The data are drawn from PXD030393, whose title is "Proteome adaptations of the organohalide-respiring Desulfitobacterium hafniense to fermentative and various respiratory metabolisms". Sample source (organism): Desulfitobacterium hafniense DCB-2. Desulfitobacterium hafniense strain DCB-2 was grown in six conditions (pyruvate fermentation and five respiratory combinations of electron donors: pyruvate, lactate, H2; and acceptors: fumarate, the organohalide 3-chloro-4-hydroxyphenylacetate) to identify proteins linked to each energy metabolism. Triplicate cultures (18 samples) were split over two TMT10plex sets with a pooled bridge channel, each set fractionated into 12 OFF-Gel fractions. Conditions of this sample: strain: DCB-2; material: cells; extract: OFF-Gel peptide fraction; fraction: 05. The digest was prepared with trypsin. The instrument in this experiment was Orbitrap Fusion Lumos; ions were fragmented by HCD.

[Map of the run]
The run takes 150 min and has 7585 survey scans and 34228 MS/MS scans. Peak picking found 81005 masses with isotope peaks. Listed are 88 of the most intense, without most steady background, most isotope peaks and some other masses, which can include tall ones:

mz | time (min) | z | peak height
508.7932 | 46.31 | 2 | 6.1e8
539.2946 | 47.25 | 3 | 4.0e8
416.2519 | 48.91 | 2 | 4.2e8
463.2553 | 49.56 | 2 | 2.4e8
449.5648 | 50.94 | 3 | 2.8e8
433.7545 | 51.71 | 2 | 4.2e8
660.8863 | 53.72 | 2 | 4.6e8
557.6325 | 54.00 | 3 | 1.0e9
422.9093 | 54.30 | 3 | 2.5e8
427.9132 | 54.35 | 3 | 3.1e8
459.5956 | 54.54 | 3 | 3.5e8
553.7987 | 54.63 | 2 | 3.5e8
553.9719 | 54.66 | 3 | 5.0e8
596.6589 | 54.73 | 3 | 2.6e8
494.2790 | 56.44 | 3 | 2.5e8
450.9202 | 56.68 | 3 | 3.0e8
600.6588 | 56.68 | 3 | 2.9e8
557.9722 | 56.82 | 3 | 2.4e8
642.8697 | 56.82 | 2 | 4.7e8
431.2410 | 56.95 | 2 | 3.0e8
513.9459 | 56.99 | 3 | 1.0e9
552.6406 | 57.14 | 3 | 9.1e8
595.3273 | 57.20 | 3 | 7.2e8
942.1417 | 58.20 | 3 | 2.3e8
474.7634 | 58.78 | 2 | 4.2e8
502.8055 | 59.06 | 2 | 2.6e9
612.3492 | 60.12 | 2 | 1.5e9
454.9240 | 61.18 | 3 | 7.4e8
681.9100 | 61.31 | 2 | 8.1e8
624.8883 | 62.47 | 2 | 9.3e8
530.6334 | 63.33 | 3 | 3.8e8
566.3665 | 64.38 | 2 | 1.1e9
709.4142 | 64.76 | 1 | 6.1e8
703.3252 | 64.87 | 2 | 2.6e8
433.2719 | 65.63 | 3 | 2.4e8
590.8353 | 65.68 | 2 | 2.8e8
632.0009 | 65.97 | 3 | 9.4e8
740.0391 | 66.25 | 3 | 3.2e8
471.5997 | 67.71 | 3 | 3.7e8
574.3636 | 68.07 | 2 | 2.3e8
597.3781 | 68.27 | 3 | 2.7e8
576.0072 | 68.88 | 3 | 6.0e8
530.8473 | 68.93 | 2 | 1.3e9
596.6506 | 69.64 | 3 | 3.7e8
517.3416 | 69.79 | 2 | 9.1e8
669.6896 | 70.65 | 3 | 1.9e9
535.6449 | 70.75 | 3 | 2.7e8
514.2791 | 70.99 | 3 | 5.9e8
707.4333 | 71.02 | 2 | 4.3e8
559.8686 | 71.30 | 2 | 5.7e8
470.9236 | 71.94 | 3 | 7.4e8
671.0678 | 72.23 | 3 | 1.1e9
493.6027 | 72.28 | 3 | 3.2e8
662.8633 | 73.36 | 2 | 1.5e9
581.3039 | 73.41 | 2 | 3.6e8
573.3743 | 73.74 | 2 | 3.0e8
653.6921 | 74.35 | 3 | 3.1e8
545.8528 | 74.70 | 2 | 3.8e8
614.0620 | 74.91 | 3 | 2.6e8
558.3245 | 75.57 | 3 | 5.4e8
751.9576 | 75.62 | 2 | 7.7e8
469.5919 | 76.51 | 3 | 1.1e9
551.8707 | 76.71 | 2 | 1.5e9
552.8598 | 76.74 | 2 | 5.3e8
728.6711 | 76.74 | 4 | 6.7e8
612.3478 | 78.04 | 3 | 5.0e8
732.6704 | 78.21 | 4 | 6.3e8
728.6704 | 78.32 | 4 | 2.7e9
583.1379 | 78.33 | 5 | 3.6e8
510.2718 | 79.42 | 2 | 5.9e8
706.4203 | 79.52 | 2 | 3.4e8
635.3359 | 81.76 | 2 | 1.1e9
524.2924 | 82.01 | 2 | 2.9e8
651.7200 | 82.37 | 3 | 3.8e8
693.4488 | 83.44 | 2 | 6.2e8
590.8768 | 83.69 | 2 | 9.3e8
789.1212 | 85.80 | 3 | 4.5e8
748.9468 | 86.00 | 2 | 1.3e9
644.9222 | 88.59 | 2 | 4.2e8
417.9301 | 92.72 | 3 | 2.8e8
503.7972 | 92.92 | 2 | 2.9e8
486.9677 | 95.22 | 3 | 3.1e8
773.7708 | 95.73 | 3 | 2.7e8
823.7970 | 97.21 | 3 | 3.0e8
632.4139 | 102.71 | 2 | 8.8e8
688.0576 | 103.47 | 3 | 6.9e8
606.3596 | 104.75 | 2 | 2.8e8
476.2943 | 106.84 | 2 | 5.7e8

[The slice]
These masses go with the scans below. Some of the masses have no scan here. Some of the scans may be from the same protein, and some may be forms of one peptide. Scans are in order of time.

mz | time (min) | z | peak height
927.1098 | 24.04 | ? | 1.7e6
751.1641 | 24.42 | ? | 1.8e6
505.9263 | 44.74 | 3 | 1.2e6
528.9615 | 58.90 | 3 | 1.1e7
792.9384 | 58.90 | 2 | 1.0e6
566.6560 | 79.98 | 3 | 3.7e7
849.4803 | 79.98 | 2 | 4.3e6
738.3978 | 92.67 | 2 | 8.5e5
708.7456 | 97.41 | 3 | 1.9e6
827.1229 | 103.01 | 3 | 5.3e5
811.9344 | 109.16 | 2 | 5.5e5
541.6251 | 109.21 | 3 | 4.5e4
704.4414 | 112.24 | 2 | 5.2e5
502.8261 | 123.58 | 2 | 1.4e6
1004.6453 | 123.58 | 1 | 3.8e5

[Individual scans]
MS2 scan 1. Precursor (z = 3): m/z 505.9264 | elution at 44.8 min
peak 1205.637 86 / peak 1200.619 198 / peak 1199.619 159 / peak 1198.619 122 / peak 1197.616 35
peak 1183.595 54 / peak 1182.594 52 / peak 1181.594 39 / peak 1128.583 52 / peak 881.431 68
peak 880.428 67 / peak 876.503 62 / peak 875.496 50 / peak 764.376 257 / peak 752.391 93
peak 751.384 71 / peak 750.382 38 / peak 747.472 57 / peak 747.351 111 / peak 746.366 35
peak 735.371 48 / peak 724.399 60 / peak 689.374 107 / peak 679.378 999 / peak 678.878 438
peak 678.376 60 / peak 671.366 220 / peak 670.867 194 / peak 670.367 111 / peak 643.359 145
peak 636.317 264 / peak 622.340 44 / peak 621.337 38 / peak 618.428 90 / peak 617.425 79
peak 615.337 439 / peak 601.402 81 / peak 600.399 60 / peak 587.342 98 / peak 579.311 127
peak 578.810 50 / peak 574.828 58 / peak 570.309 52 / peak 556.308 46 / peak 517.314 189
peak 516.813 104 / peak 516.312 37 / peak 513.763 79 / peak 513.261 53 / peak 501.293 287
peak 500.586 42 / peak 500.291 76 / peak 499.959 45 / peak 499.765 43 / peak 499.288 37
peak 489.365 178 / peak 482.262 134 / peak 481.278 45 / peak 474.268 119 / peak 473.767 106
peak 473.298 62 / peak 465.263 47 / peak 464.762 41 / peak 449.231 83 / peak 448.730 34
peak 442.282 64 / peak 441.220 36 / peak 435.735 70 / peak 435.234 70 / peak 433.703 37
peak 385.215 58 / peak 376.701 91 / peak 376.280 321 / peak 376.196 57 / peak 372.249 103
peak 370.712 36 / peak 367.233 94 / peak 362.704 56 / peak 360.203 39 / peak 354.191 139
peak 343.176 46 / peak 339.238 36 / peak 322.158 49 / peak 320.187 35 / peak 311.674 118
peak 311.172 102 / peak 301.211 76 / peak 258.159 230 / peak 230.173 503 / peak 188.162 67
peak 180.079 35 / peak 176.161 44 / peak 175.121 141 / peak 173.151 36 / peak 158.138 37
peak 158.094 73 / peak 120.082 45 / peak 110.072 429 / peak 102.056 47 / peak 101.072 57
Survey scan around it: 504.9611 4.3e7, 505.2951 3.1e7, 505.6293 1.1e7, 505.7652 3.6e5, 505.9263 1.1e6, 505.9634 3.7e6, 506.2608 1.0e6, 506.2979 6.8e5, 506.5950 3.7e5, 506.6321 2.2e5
Interpreted peaks:
m/z 101.07: Q immonium
m/z 102.06: E immonium
m/z 110.07: H immonium
m/z 120.08: F immonium
m/z 158.09: y1-NH3
m/z 175.12: y1
m/z 230.17: intact tag
m/z 301.21: b1
m/z 343.18: y3-NH3
m/z 360.20: y3
m/z 372.25: b2
m/z 376.70: b5++
m/z 473.30: a3
m/z 501.29: b3
m/z 587.34: a4
m/z 615.34: b4
m/z 636.32: y5
m/z 724.40: a5
m/z 735.37: b5-NH3
m/z 746.37: y6-H2O
m/z 747.35: y6-NH3
m/z 752.39: b5
m/z 764.38: y6
Possible identities:
1. (+229.16)-AAENHQEFNAR (prob. 99%)

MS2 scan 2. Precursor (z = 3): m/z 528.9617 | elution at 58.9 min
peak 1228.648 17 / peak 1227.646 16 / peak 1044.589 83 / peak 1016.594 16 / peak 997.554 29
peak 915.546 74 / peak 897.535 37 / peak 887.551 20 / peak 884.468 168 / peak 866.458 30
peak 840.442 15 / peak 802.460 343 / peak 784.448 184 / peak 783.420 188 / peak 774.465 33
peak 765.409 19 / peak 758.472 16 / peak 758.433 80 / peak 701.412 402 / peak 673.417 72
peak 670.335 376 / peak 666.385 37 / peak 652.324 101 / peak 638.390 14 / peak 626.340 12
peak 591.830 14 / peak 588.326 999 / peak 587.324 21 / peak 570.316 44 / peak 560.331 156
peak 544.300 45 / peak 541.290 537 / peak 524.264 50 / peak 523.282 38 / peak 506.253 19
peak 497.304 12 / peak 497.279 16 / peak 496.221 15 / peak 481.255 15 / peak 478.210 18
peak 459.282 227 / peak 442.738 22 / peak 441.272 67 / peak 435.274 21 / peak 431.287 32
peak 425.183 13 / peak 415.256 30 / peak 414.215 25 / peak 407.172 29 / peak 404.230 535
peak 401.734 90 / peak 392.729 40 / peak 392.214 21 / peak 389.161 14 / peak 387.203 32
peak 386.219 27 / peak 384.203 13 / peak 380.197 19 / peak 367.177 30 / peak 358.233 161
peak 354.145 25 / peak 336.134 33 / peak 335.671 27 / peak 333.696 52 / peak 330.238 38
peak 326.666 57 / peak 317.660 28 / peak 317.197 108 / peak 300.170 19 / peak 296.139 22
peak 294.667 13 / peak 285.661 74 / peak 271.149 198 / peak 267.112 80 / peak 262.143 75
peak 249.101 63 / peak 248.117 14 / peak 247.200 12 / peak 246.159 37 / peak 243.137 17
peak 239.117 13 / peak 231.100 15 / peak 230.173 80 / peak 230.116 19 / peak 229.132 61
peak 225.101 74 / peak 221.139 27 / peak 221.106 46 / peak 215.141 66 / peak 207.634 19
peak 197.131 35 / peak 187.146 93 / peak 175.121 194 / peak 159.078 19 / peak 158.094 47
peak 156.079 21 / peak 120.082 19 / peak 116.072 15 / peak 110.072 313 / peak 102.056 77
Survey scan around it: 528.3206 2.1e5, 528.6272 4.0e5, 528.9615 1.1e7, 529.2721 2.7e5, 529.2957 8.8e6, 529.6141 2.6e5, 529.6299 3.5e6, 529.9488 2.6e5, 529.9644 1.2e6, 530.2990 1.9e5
Interpreted peaks:
m/z 102.06: E immonium
m/z 110.07: H immonium
m/z 158.09: y1-NH3
m/z 159.08: int(SA)
m/z 175.12: y1
m/z 187.15: int(IT-CO)
m/z 197.13: int(IT-H2O)
m/z 215.14: int(IT)
m/z 225.10: int(HS)
m/z 229.13: y2-NH3
m/z 230.12: int(SAA)
m/z 230.17: intact tag
m/z 231.10: int(TE)
m/z 239.12: int(EH-CO)
m/z 243.14: int(EI)
m/z 246.16: y2
m/z 249.10: int(EH-H2O)
m/z 262.14: y5-H2O++
m/z 267.11: int(EH)
m/z 271.15: y5++
m/z 296.14: int(HSA)
m/z 300.17: y3-NH3
m/z 317.20: y3
m/z 326.67: y6-H2O++
m/z 330.24: a1
m/z 335.67: y6++
m/z 336.13: int(EHS-H2O)
m/z 354.15: int(EHS)
m/z 358.23: b1
m/z 367.18: int(HSAA)
m/z 380.20: int(LEH)
m/z 386.22: y4-H2O
m/z 387.20: y4-NH3
m/z 392.21: y7++
m/z 404.23: y4
m/z 425.18: int(EHSA)
m/z 431.29: a2
m/z 441.27: b2-H2O
m/z 442.74: y8++
m/z 459.28: b2
m/z 523.28: precursor-NH3+++
m/z 524.26: y5-NH3
m/z 541.29: y5
m/z 560.33: a3
m/z 570.32: b3-H2O
m/z 588.33: b3
m/z 652.32: y6-H2O
m/z 670.34: y6
m/z 673.42: a4
m/z 701.41: b4
m/z 765.41: y7-H2O
m/z 774.47: a5
m/z 783.42: y7
m/z 784.45: b5-H2O
m/z 802.46: b5
m/z 866.46: y8-H2O
m/z 884.47: y8
m/z 887.55: a6
m/z 897.54: b6-H2O
m/z 915.55: b6
m/z 997.55: y9
m/z 1016.59: a7
m/z 1044.59: b7
m/z 1227.65: y11
m/z 1228.65: y11 M+1
Possible identities:
1. (+229.16)-QTEITLEHSAAR (prob. 99%)

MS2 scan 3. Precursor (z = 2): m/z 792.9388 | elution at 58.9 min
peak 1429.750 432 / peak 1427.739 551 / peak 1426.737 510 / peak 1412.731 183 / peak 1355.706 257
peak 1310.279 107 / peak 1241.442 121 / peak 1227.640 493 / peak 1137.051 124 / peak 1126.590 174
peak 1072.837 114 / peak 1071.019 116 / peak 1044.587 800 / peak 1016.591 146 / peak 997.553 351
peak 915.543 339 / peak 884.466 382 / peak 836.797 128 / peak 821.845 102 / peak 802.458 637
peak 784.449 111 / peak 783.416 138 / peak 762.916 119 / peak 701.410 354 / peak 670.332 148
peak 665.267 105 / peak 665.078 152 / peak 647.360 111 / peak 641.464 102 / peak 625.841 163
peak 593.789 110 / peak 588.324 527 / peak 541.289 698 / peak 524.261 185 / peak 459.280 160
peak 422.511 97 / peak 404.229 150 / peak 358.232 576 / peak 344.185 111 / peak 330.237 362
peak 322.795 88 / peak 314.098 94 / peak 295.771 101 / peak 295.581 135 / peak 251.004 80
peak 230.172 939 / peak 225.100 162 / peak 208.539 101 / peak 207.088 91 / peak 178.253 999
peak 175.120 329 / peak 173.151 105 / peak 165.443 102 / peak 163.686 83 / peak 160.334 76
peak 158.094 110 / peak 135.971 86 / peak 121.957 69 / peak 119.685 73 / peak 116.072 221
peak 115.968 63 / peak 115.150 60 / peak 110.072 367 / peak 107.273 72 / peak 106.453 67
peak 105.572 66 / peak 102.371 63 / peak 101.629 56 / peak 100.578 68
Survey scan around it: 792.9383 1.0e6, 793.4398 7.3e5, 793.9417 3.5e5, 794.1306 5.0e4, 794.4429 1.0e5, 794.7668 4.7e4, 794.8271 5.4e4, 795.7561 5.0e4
The same neutral mass as scan 2, at another charge and at about the same time. Shared peaks include that scan's y1, y4, y5, y6, y7, y8, y9 and y11.
Interpreted peaks:
m/z 110.07: H immonium
m/z 158.09: y1-NH3
m/z 175.12: y1
m/z 207.09: int(HS-H2O)
m/z 225.10: int(HS)
m/z 230.17: intact tag
m/z 330.24: a1
m/z 344.19: int(TEI)
m/z 358.23: b1
m/z 404.23: y4
m/z 459.28: b2
m/z 524.26: y5-NH3
m/z 541.29: y5
m/z 588.32: b3
m/z 625.84: b9-H2O++
m/z 670.33: y6
m/z 701.41: b4
m/z 783.42: y7
m/z 784.45: b5-H2O
m/z 802.46: b5
m/z 884.47: y8
m/z 915.54: b6
m/z 997.55: y9
m/z 1016.59: a7
m/z 1044.59: b7
m/z 1126.59: y10
m/z 1227.64: y11
Possible identities:
1. (+229.16)-QTEITLEHSAAR (prob. 99%)

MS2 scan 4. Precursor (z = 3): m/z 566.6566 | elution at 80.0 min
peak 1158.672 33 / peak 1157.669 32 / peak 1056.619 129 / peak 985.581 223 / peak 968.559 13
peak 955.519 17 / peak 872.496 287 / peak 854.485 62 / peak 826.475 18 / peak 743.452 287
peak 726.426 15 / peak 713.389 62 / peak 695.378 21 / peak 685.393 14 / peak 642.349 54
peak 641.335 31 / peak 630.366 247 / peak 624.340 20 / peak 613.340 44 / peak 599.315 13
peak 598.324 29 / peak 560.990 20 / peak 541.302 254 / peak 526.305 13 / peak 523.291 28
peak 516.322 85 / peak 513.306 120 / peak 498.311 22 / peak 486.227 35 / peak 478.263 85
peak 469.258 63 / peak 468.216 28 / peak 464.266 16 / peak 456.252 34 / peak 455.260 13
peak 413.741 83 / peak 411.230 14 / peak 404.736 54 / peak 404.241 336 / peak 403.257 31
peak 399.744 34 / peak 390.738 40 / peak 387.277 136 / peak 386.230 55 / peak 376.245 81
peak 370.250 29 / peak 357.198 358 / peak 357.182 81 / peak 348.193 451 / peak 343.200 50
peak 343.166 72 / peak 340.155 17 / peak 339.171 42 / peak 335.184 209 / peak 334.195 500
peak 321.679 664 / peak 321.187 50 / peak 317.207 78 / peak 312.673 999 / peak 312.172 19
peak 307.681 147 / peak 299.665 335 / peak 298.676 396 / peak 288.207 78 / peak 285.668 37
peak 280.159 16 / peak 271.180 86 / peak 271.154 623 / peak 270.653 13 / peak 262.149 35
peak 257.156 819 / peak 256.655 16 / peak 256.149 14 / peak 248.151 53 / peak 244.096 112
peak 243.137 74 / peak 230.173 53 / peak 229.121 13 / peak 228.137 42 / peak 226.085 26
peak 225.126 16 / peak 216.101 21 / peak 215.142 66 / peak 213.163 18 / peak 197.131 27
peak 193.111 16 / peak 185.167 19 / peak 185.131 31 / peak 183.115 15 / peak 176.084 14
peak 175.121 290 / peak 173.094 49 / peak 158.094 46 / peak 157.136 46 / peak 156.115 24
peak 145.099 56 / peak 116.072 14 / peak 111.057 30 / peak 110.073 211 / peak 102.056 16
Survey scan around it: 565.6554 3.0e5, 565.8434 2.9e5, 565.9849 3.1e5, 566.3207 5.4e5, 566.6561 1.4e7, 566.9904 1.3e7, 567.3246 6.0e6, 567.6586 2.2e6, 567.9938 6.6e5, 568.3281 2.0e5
Interpreted peaks:
m/z 102.06: E immonium
m/z 110.07: H immonium
m/z 145.10: int(TA-CO)
m/z 157.14: int(AL-CO)
m/z 158.09: y1-NH3
m/z 173.09: int(TA)
m/z 175.12: y1
m/z 185.13: int(AL)
m/z 185.17: int(VL-CO)
m/z 213.16: int(VL)
m/z 215.14: int(LE-CO)
m/z 216.10: int(NE-CO)
m/z 225.13: int(LE-H2O)
m/z 226.09: int(NE-H2O)
m/z 228.14: int(LN)
m/z 229.12: int(EV)
m/z 230.17: intact tag
m/z 243.14: int(LE)
m/z 244.10: int(NE)
m/z 262.15: b3-H2O++
m/z 271.15: b3++
m/z 271.18: y2-NH3
m/z 288.21: y2
m/z 312.67: b4-H2O++
m/z 317.21: b1
m/z 321.68: b4++
m/z 339.17: int(ELN-H2O)
m/z 343.17: int(NEV)
m/z 348.19: b5-H2O++
m/z 357.18: int(ELN)
m/z 357.20: b5++
m/z 370.25: y3-NH3
m/z 376.25: a2
m/z 386.23: b2-H2O
m/z 387.28: y3
m/z 404.24: b2
m/z 404.74: b6-H2O++
m/z 413.74: b6++
m/z 456.25: int(LNEV)
m/z 469.26: b7-H2O++
m/z 478.26: b7++
m/z 486.23: int(ELNE)
m/z 498.31: y4-H2O
m/z 513.31: a3
m/z 516.32: y4
m/z 523.29: b3-H2O
m/z 541.30: b3
m/z 613.34: y5-NH3
m/z 624.34: b4-H2O
m/z 630.37: y5
m/z 642.35: b4
m/z 685.39: a5
m/z 695.38: b5-H2O
m/z 713.39: b5
m/z 726.43: y6-NH3
m/z 743.45: y6
m/z 826.48: b6
m/z 854.49: y7-H2O
m/z 872.50: y7
m/z 955.52: b7
m/z 968.56: y8-NH3
m/z 985.58: y8
m/z 1056.62: y9
m/z 1157.67: y10
m/z 1158.67: y10 M+1
Possible identities:
1. (+229.16)-SSHTALELNEVLR (prob. 99%)

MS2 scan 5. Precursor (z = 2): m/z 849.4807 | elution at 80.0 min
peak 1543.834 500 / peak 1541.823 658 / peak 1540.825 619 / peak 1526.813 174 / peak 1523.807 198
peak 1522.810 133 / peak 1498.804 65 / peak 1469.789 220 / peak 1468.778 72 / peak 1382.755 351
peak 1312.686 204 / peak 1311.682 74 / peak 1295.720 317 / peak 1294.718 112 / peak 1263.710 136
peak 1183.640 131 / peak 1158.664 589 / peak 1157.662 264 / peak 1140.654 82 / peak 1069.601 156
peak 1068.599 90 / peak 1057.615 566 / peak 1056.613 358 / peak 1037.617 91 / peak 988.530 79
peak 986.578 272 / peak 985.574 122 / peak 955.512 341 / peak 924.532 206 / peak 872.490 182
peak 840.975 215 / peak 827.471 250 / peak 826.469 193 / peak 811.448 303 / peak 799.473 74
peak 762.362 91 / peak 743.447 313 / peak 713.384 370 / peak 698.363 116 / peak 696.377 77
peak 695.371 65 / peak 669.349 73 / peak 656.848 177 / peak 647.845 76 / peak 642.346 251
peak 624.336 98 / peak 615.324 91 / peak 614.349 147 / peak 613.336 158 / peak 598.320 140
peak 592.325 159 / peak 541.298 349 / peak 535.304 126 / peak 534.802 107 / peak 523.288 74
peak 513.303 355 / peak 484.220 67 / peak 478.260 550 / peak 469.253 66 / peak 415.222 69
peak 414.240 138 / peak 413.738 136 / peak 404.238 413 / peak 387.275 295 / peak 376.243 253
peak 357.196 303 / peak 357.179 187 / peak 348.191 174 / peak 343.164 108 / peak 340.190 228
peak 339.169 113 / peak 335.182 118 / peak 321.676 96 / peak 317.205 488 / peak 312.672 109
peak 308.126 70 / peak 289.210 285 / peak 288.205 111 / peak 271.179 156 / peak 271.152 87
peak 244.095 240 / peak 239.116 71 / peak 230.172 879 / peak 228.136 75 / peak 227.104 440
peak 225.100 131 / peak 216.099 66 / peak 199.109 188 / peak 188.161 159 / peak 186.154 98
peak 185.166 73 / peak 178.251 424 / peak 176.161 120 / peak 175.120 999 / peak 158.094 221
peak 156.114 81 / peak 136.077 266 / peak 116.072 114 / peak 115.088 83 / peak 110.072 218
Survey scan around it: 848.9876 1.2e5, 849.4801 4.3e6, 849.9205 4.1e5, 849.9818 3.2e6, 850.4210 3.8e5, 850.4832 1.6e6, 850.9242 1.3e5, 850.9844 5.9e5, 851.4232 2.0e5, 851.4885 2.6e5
The same neutral mass as scan 4, in a different charge state and at about the same time. Shared peaks include scan 4's y1, y2, y3, y6, y7, y8, y9 and y10.
Interpreted peaks:
m/z 110.07: H immonium
m/z 158.09: y1-NH3
m/z 175.12: y1
m/z 230.17: intact tag
m/z 271.18: y2-NH3
m/z 288.21: y2
m/z 289.21: a1
m/z 317.21: b1
m/z 339.17: int(ELN-H2O)
m/z 343.16: int(NEV)
m/z 357.18: int(ELN)
m/z 376.24: a2
m/z 387.28: y3
m/z 404.24: b2
m/z 413.74: b6++
m/z 414.24: b6++ M+1
m/z 415.22: int(TALE)
m/z 469.25: b7-H2O++
m/z 478.26: b7++
m/z 513.30: a3
m/z 523.29: b3-H2O
m/z 534.80: b8++
m/z 535.30: b8++ M+1
m/z 541.30: b3
m/z 613.34: y5-NH3
m/z 614.35: a4
m/z 624.34: b4-H2O
m/z 642.35: b4
m/z 695.37: b5-H2O
m/z 713.38: b5
m/z 743.45: y6
m/z 826.47: b6
m/z 872.49: y7
m/z 955.51: b7
m/z 985.57: y8
m/z 1056.61: y9
m/z 1068.60: b8
m/z 1157.66: y10
m/z 1294.72: y11
m/z 1311.68: b10
Possible identities:
1. (+229.16)-SSHTALELNEVLR (prob. 99%)

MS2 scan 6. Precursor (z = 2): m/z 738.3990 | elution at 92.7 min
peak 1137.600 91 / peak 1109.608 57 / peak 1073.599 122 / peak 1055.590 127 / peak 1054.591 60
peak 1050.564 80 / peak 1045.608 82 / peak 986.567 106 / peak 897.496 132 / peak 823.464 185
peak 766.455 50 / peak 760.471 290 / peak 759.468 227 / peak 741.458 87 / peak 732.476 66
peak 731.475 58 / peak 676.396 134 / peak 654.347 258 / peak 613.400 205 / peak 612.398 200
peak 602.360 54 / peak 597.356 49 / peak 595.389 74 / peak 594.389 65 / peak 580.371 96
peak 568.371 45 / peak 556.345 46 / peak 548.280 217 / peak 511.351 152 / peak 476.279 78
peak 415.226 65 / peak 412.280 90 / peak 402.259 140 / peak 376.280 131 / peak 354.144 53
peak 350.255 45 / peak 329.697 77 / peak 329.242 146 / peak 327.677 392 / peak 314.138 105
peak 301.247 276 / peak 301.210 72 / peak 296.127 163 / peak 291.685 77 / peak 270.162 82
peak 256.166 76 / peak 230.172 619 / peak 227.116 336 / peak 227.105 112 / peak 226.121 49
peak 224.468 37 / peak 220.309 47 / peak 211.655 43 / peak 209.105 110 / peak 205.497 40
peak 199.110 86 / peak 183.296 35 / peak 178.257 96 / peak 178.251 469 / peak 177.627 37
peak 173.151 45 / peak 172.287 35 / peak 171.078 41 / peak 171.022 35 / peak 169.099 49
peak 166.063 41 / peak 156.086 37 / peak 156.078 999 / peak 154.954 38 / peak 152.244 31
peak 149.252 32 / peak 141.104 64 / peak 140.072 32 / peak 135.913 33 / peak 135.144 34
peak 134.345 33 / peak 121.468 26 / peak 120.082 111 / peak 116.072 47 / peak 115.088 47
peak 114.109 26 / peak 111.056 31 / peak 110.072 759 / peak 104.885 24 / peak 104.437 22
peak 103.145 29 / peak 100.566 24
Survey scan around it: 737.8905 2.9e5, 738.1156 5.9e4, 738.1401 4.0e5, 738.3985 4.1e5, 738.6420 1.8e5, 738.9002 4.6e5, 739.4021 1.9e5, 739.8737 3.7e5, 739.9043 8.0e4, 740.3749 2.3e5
Interpreted peaks:
m/z 110.07: H immonium
m/z 120.08: F immonium
m/z 156.08: y1
m/z 209.11: y2-H2O
m/z 227.12: y2
m/z 230.17: intact tag
m/z 296.13: int(PES-H2O)
m/z 301.25: a1
m/z 314.14: int(PES)
m/z 329.24: b1
m/z 412.28: b2-CH4SO
m/z 476.28: b2
m/z 511.35: b3-CH4SO
m/z 612.40: b4-CH4SO
m/z 676.40: b4
m/z 759.47: b5-CH4SO
m/z 823.46: b5
Possible identities:
1. (+229.16)-VM(+15.99)VTFPESIAH (prob. 99%)

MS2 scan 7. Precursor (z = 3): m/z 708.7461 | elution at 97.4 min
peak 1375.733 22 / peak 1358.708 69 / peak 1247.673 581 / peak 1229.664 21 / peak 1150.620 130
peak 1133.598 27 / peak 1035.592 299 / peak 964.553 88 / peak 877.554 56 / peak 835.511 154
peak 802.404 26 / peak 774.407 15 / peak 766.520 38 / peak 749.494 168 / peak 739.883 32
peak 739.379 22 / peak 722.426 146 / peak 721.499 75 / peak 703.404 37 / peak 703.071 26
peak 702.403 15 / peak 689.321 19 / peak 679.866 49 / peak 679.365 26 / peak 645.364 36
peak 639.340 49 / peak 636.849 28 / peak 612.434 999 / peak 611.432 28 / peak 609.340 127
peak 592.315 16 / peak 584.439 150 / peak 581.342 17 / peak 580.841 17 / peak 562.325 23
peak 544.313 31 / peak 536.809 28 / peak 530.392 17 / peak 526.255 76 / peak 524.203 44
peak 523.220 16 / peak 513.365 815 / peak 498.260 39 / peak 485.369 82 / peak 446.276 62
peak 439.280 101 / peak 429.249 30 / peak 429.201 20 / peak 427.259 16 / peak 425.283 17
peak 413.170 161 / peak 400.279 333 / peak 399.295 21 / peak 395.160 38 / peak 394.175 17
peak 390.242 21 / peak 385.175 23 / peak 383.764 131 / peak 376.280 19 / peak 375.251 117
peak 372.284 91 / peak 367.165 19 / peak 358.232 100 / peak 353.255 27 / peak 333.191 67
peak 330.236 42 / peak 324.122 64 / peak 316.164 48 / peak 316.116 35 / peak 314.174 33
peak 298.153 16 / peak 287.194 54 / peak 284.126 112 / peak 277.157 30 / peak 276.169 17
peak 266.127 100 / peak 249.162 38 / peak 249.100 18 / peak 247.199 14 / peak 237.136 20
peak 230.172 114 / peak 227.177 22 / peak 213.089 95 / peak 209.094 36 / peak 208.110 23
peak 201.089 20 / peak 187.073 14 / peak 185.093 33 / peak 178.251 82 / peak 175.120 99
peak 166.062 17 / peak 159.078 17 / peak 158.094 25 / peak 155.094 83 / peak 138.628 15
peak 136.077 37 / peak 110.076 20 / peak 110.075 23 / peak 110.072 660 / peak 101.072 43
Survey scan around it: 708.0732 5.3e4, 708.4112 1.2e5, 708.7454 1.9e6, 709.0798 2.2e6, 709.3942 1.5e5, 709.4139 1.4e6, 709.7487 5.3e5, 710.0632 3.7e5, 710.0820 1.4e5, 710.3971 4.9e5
Interpreted peaks:
m/z 101.07: Q immonium
m/z 110.07: H immonium
m/z 136.08: Y immonium
m/z 158.09: y1-NH3
m/z 159.08: int(GT)
m/z 175.12: y1
m/z 185.09: int(PD-CO)
m/z 187.07: int(DA)
m/z 201.09: int(AE)
m/z 213.09: int(PD)
m/z 227.18: int(IL)
m/z 230.17: intact tag
m/z 237.14: int(VH)
m/z 249.16: int(LY-CO)
m/z 266.13: int(HQ)
m/z 276.17: y2
m/z 277.16: int(LY)
m/z 284.13: int(PDA)
m/z 287.19: b1
m/z 314.17: int(AEI)
m/z 316.12: int(DAE)
m/z 316.16: y3-NH3
m/z 333.19: y3
m/z 372.28: a2
m/z 375.25: b5++
m/z 390.24: int(ILY)
m/z 400.28: b2
m/z 413.17: int(PDAE)
m/z 427.26: int(AEIL)
m/z 429.20: int(DAEI)
m/z 429.25: y4-NH3
m/z 439.28: b6++
m/z 446.28: y4
m/z 485.37: a3
m/z 513.37: b3
m/z 526.26: int(PDAEI)
m/z 536.81: b8-NH3++
m/z 580.84: b9++
m/z 581.34: b9++ M+1
m/z 584.44: a4
m/z 592.32: y5-NH3
m/z 609.34: y5
m/z 612.43: b4
m/z 636.85: b10-NH3++
m/z 639.34: int(PDAEIL)
m/z 645.36: b10++
m/z 679.37: y12-H2O++
m/z 703.07: precursor-NH3+++
m/z 703.40: precursor-NH3+++ M+1
m/z 721.50: a5
m/z 722.43: y6
m/z 749.49: b5
m/z 835.51: y7
m/z 877.55: b6
m/z 964.55: y8
m/z 1035.59: y9
m/z 1133.60: y10-NH3
m/z 1150.62: y10
m/z 1229.66: y11-H2O
m/z 1247.67: y11
m/z 1358.71: y12-NH3
m/z 1375.73: y12
Possible identities:
1. (+229.16)-GILVHQPDAEILYIGTR (prob. 99%)

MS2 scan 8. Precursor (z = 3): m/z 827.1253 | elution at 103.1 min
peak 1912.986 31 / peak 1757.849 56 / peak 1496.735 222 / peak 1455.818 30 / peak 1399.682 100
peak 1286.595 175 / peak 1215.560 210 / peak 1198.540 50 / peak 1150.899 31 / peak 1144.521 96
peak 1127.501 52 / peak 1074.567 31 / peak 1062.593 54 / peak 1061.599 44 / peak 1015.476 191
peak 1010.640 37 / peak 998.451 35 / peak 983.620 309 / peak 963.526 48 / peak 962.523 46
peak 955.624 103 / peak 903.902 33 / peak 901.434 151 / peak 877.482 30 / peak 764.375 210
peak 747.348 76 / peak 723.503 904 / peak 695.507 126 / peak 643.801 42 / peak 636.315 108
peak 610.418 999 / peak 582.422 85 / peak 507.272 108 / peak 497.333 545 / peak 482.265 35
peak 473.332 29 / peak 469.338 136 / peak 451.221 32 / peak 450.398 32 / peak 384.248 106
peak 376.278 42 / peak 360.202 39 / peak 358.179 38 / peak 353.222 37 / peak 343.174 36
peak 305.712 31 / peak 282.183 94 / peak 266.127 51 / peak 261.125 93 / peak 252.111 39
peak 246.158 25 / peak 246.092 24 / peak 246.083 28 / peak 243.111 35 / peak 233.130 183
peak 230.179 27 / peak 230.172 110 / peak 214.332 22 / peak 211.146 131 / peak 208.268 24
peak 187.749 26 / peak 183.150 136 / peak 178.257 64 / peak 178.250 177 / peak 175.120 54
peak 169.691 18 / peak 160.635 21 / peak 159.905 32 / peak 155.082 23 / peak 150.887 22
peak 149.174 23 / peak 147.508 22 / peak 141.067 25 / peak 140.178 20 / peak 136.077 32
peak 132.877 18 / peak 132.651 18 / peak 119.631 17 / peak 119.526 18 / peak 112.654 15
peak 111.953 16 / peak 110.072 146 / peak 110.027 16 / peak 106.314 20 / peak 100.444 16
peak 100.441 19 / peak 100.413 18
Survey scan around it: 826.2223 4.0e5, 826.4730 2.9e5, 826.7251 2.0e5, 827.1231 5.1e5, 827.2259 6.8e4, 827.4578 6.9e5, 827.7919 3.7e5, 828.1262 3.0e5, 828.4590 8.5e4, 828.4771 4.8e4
Compared with scan 1, this peptide measures about 963.60 Da heavier. Shared peaks include that scan's y1, y3, y5 and y6.
Interpreted peaks:
m/z 110.07: H immonium
m/z 136.08: Y immonium
m/z 175.12: y1
m/z 183.15: int(IP-CO)
m/z 211.15: int(IP)
m/z 230.17: intact tag
m/z 233.13: int(PY-CO)
m/z 246.16: y2
m/z 252.11: int(NH)
m/z 261.13: int(PY)
m/z 266.13: int(HQ)
m/z 282.18: int(PLA)
m/z 343.17: y3-NH3
m/z 353.22: int(PLAA)
m/z 358.18: int(PYP)
m/z 360.20: y3
m/z 384.25: b2
m/z 451.22: y7++
m/z 469.34: a3
m/z 482.27: int(PLAAE)
m/z 497.33: b3
m/z 507.27: y4
m/z 582.42: a4
m/z 610.42: b4
m/z 636.32: y5
m/z 643.80: y11++
m/z 695.51: a5
m/z 723.50: b5
m/z 747.35: y6-NH3
m/z 764.38: y6
m/z 901.43: y7
m/z 955.62: a7
m/z 983.62: b7
m/z 998.45: y8-NH3
m/z 1015.48: y8
m/z 1127.50: y9-NH3
m/z 1144.52: y9
m/z 1198.54: y10-NH3
m/z 1215.56: y10
m/z 1286.60: y11
m/z 1399.68: y12
m/z 1496.74: y13
Possible identities:
1. (+229.16)-PGILIPYPLAAENHQEFNAR (prob. 99%)

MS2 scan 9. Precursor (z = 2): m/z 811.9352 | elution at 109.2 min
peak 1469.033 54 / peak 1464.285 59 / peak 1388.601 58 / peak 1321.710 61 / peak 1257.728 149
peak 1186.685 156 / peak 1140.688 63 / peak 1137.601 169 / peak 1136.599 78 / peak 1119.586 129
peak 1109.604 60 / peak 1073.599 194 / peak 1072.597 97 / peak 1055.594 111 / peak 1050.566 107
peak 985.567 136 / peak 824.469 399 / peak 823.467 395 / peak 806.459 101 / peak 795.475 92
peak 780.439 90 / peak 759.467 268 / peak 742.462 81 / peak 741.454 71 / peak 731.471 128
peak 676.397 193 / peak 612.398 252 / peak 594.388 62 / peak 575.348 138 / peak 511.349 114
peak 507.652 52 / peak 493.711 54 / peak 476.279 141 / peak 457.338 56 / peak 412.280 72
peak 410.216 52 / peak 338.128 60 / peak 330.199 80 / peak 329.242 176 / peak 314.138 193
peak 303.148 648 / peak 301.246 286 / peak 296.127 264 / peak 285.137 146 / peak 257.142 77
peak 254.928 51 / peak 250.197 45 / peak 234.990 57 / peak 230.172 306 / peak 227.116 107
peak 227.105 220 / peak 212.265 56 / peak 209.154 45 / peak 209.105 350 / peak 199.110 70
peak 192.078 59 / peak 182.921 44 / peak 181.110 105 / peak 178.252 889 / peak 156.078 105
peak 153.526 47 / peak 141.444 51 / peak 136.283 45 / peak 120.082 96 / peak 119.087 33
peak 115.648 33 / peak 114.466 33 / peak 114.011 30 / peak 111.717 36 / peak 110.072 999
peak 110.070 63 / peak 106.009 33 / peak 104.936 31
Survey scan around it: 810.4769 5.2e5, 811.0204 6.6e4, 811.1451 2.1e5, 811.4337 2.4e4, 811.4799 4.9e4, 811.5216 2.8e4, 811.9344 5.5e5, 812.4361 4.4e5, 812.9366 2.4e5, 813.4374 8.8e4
Relative to scan 6, this peptide measures about 147.07 Da heavier. Shared peaks include that scan's b1, b2, b4 and b5. Moved by the same mass: that scan's y1 to 303.15 (y2 here).
Interpreted peaks:
m/z 110.07: H immonium
m/z 120.08: F immonium
m/z 230.17: intact tag
m/z 285.14: y2-H2O
m/z 296.13: int(PES-H2O)
m/z 301.25: a1
m/z 303.15: y2
m/z 314.14: int(PES)
m/z 329.24: b1
m/z 412.28: b2-CH4SO
m/z 476.28: b2
m/z 511.35: b3-CH4SO
m/z 575.35: b3
m/z 612.40: b4-CH4SO
m/z 676.40: b4
m/z 759.47: b5-CH4SO
m/z 795.48: a5
m/z 823.47: b5
m/z 824.47: b5 M+1
m/z 985.57: b7-CH4SO
m/z 1072.60: b8-CH4SO
m/z 1136.60: b8
Possible identities:
1. (+229.16)-VM(+15.99)VTFPESIAHF (prob. 99%)

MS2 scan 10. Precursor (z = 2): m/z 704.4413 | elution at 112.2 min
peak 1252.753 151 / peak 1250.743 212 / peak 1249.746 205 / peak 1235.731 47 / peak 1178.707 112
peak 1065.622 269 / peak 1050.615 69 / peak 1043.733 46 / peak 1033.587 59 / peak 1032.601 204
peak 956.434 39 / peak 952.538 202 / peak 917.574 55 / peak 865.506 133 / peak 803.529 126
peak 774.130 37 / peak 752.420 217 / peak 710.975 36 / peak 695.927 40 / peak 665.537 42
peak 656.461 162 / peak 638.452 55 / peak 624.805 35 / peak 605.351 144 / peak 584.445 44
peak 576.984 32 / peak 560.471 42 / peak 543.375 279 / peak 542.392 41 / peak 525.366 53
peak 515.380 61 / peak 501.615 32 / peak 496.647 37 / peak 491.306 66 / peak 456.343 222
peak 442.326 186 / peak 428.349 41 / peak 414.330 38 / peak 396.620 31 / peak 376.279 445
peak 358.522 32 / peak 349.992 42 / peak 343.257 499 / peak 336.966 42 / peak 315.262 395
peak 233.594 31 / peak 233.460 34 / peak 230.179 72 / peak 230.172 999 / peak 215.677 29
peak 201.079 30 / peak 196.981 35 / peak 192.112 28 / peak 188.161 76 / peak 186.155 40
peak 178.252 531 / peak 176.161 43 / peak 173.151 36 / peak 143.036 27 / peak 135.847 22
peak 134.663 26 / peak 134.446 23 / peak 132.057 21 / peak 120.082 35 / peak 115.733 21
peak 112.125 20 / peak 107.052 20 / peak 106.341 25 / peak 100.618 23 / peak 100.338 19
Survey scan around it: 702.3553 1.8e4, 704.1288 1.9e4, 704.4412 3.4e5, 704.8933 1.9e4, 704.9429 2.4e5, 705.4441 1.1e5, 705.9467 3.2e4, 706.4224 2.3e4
Interpreted peaks:
m/z 120.08: F immonium
m/z 230.17: intact tag
m/z 315.26: a1
m/z 343.26: b1
m/z 376.28: y1
m/z 428.35: a2
m/z 456.34: b2
m/z 491.31: y2
m/z 515.38: a3
m/z 525.37: b3-H2O
m/z 543.38: b3
m/z 605.35: y3
m/z 638.45: b4-H2O
m/z 656.46: b4
m/z 695.93: precursor-NH3++
m/z 752.42: y4
m/z 803.53: b5
m/z 865.51: y5
m/z 917.57: b6
m/z 952.54: y6
m/z 1032.60: b7
m/z 1065.62: y7
Possible identities:
1. (+229.16)-ILSLFNDK(+229.16) (prob. 99%)

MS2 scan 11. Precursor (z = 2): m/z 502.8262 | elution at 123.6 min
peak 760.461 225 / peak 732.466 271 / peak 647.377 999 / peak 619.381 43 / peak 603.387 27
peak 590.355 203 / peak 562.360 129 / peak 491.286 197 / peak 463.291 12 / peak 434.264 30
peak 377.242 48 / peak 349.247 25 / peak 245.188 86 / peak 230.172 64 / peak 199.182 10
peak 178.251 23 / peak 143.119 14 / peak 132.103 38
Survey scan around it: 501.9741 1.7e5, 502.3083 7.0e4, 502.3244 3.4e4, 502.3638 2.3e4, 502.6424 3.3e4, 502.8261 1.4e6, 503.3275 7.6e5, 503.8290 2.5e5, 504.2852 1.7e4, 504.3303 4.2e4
Interpreted peaks:
m/z 132.10: y1
m/z 230.17: intact tag
m/z 245.19: y2
m/z 349.25: a1
m/z 377.24: b1
m/z 434.26: b2
m/z 463.29: a3
m/z 491.29: b3
m/z 562.36: a4
m/z 590.36: b4
m/z 619.38: a5
m/z 647.38: b5
m/z 732.47: a6
m/z 760.46: b6
Possible identities:
1. (+229.16)-FGGVGIIL (prob. 99%)

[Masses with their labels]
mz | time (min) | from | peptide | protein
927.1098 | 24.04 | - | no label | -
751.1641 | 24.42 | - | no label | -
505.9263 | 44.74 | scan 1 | (+229.16)-AAENHQEFNAR | murG
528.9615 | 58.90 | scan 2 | (+229.16)-QTEITLEHSAAR | cmk
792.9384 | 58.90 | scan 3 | (+229.16)-QTEITLEHSAAR | cmk
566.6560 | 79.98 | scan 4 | (+229.16)-SSHTALELNEVLR | Carboxyl-terminal protease (B8FYY2)
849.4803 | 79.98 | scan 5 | (+229.16)-SSHTALELNEVLR | Carboxyl-terminal protease (B8FYY2)
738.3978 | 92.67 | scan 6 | (+229.16)-VM(+15.99)VTFPESIAH | murG
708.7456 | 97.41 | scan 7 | (+229.16)-GILVHQPDAEILYIGTR | murG
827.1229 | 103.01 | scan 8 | (+229.16)-PGILIPYPLAAENHQEFNAR | murG
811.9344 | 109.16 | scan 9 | (+229.16)-VM(+15.99)VTFPESIAHF | murG
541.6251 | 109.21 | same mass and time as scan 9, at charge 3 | (+229.16)-VM(+15.99)VTFPESIAHF | murG
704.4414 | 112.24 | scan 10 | (+229.16)-ILSLFNDK(+229.16) | cmk
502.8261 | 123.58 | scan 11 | (+229.16)-FGGVGIIL | Carboxyl-terminal protease (B8FYY2)
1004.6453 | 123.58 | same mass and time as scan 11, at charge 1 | (+229.16)-FGGVGIIL | Carboxyl-terminal protease (B8FYY2)

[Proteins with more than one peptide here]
- Scans 1, 6, 7, 8 and 9: 5 peptides of UDP-N-acetylglucosamine--N-acetylmuramyl-(pentapeptide) pyrophosphoryl-undecaprenol N-acetylglucosamine transferase (murG, B8FT56). These scans cover residues 23-39, 141-152 and 286-305 of its 369 residues.
- Scans 2, 3 and 10: 2 peptides of Cytidylate kinase (cmk, B8G2Q5). These scans cover residues 65-76 and 214-221 of its 232 residues.
- Scans 4, 5 and 11: 2 peptides of Carboxyl-terminal protease (Dhaf_4739, B8FYY2). These scans cover residues 100-107 and 212-224 of its 395 residues.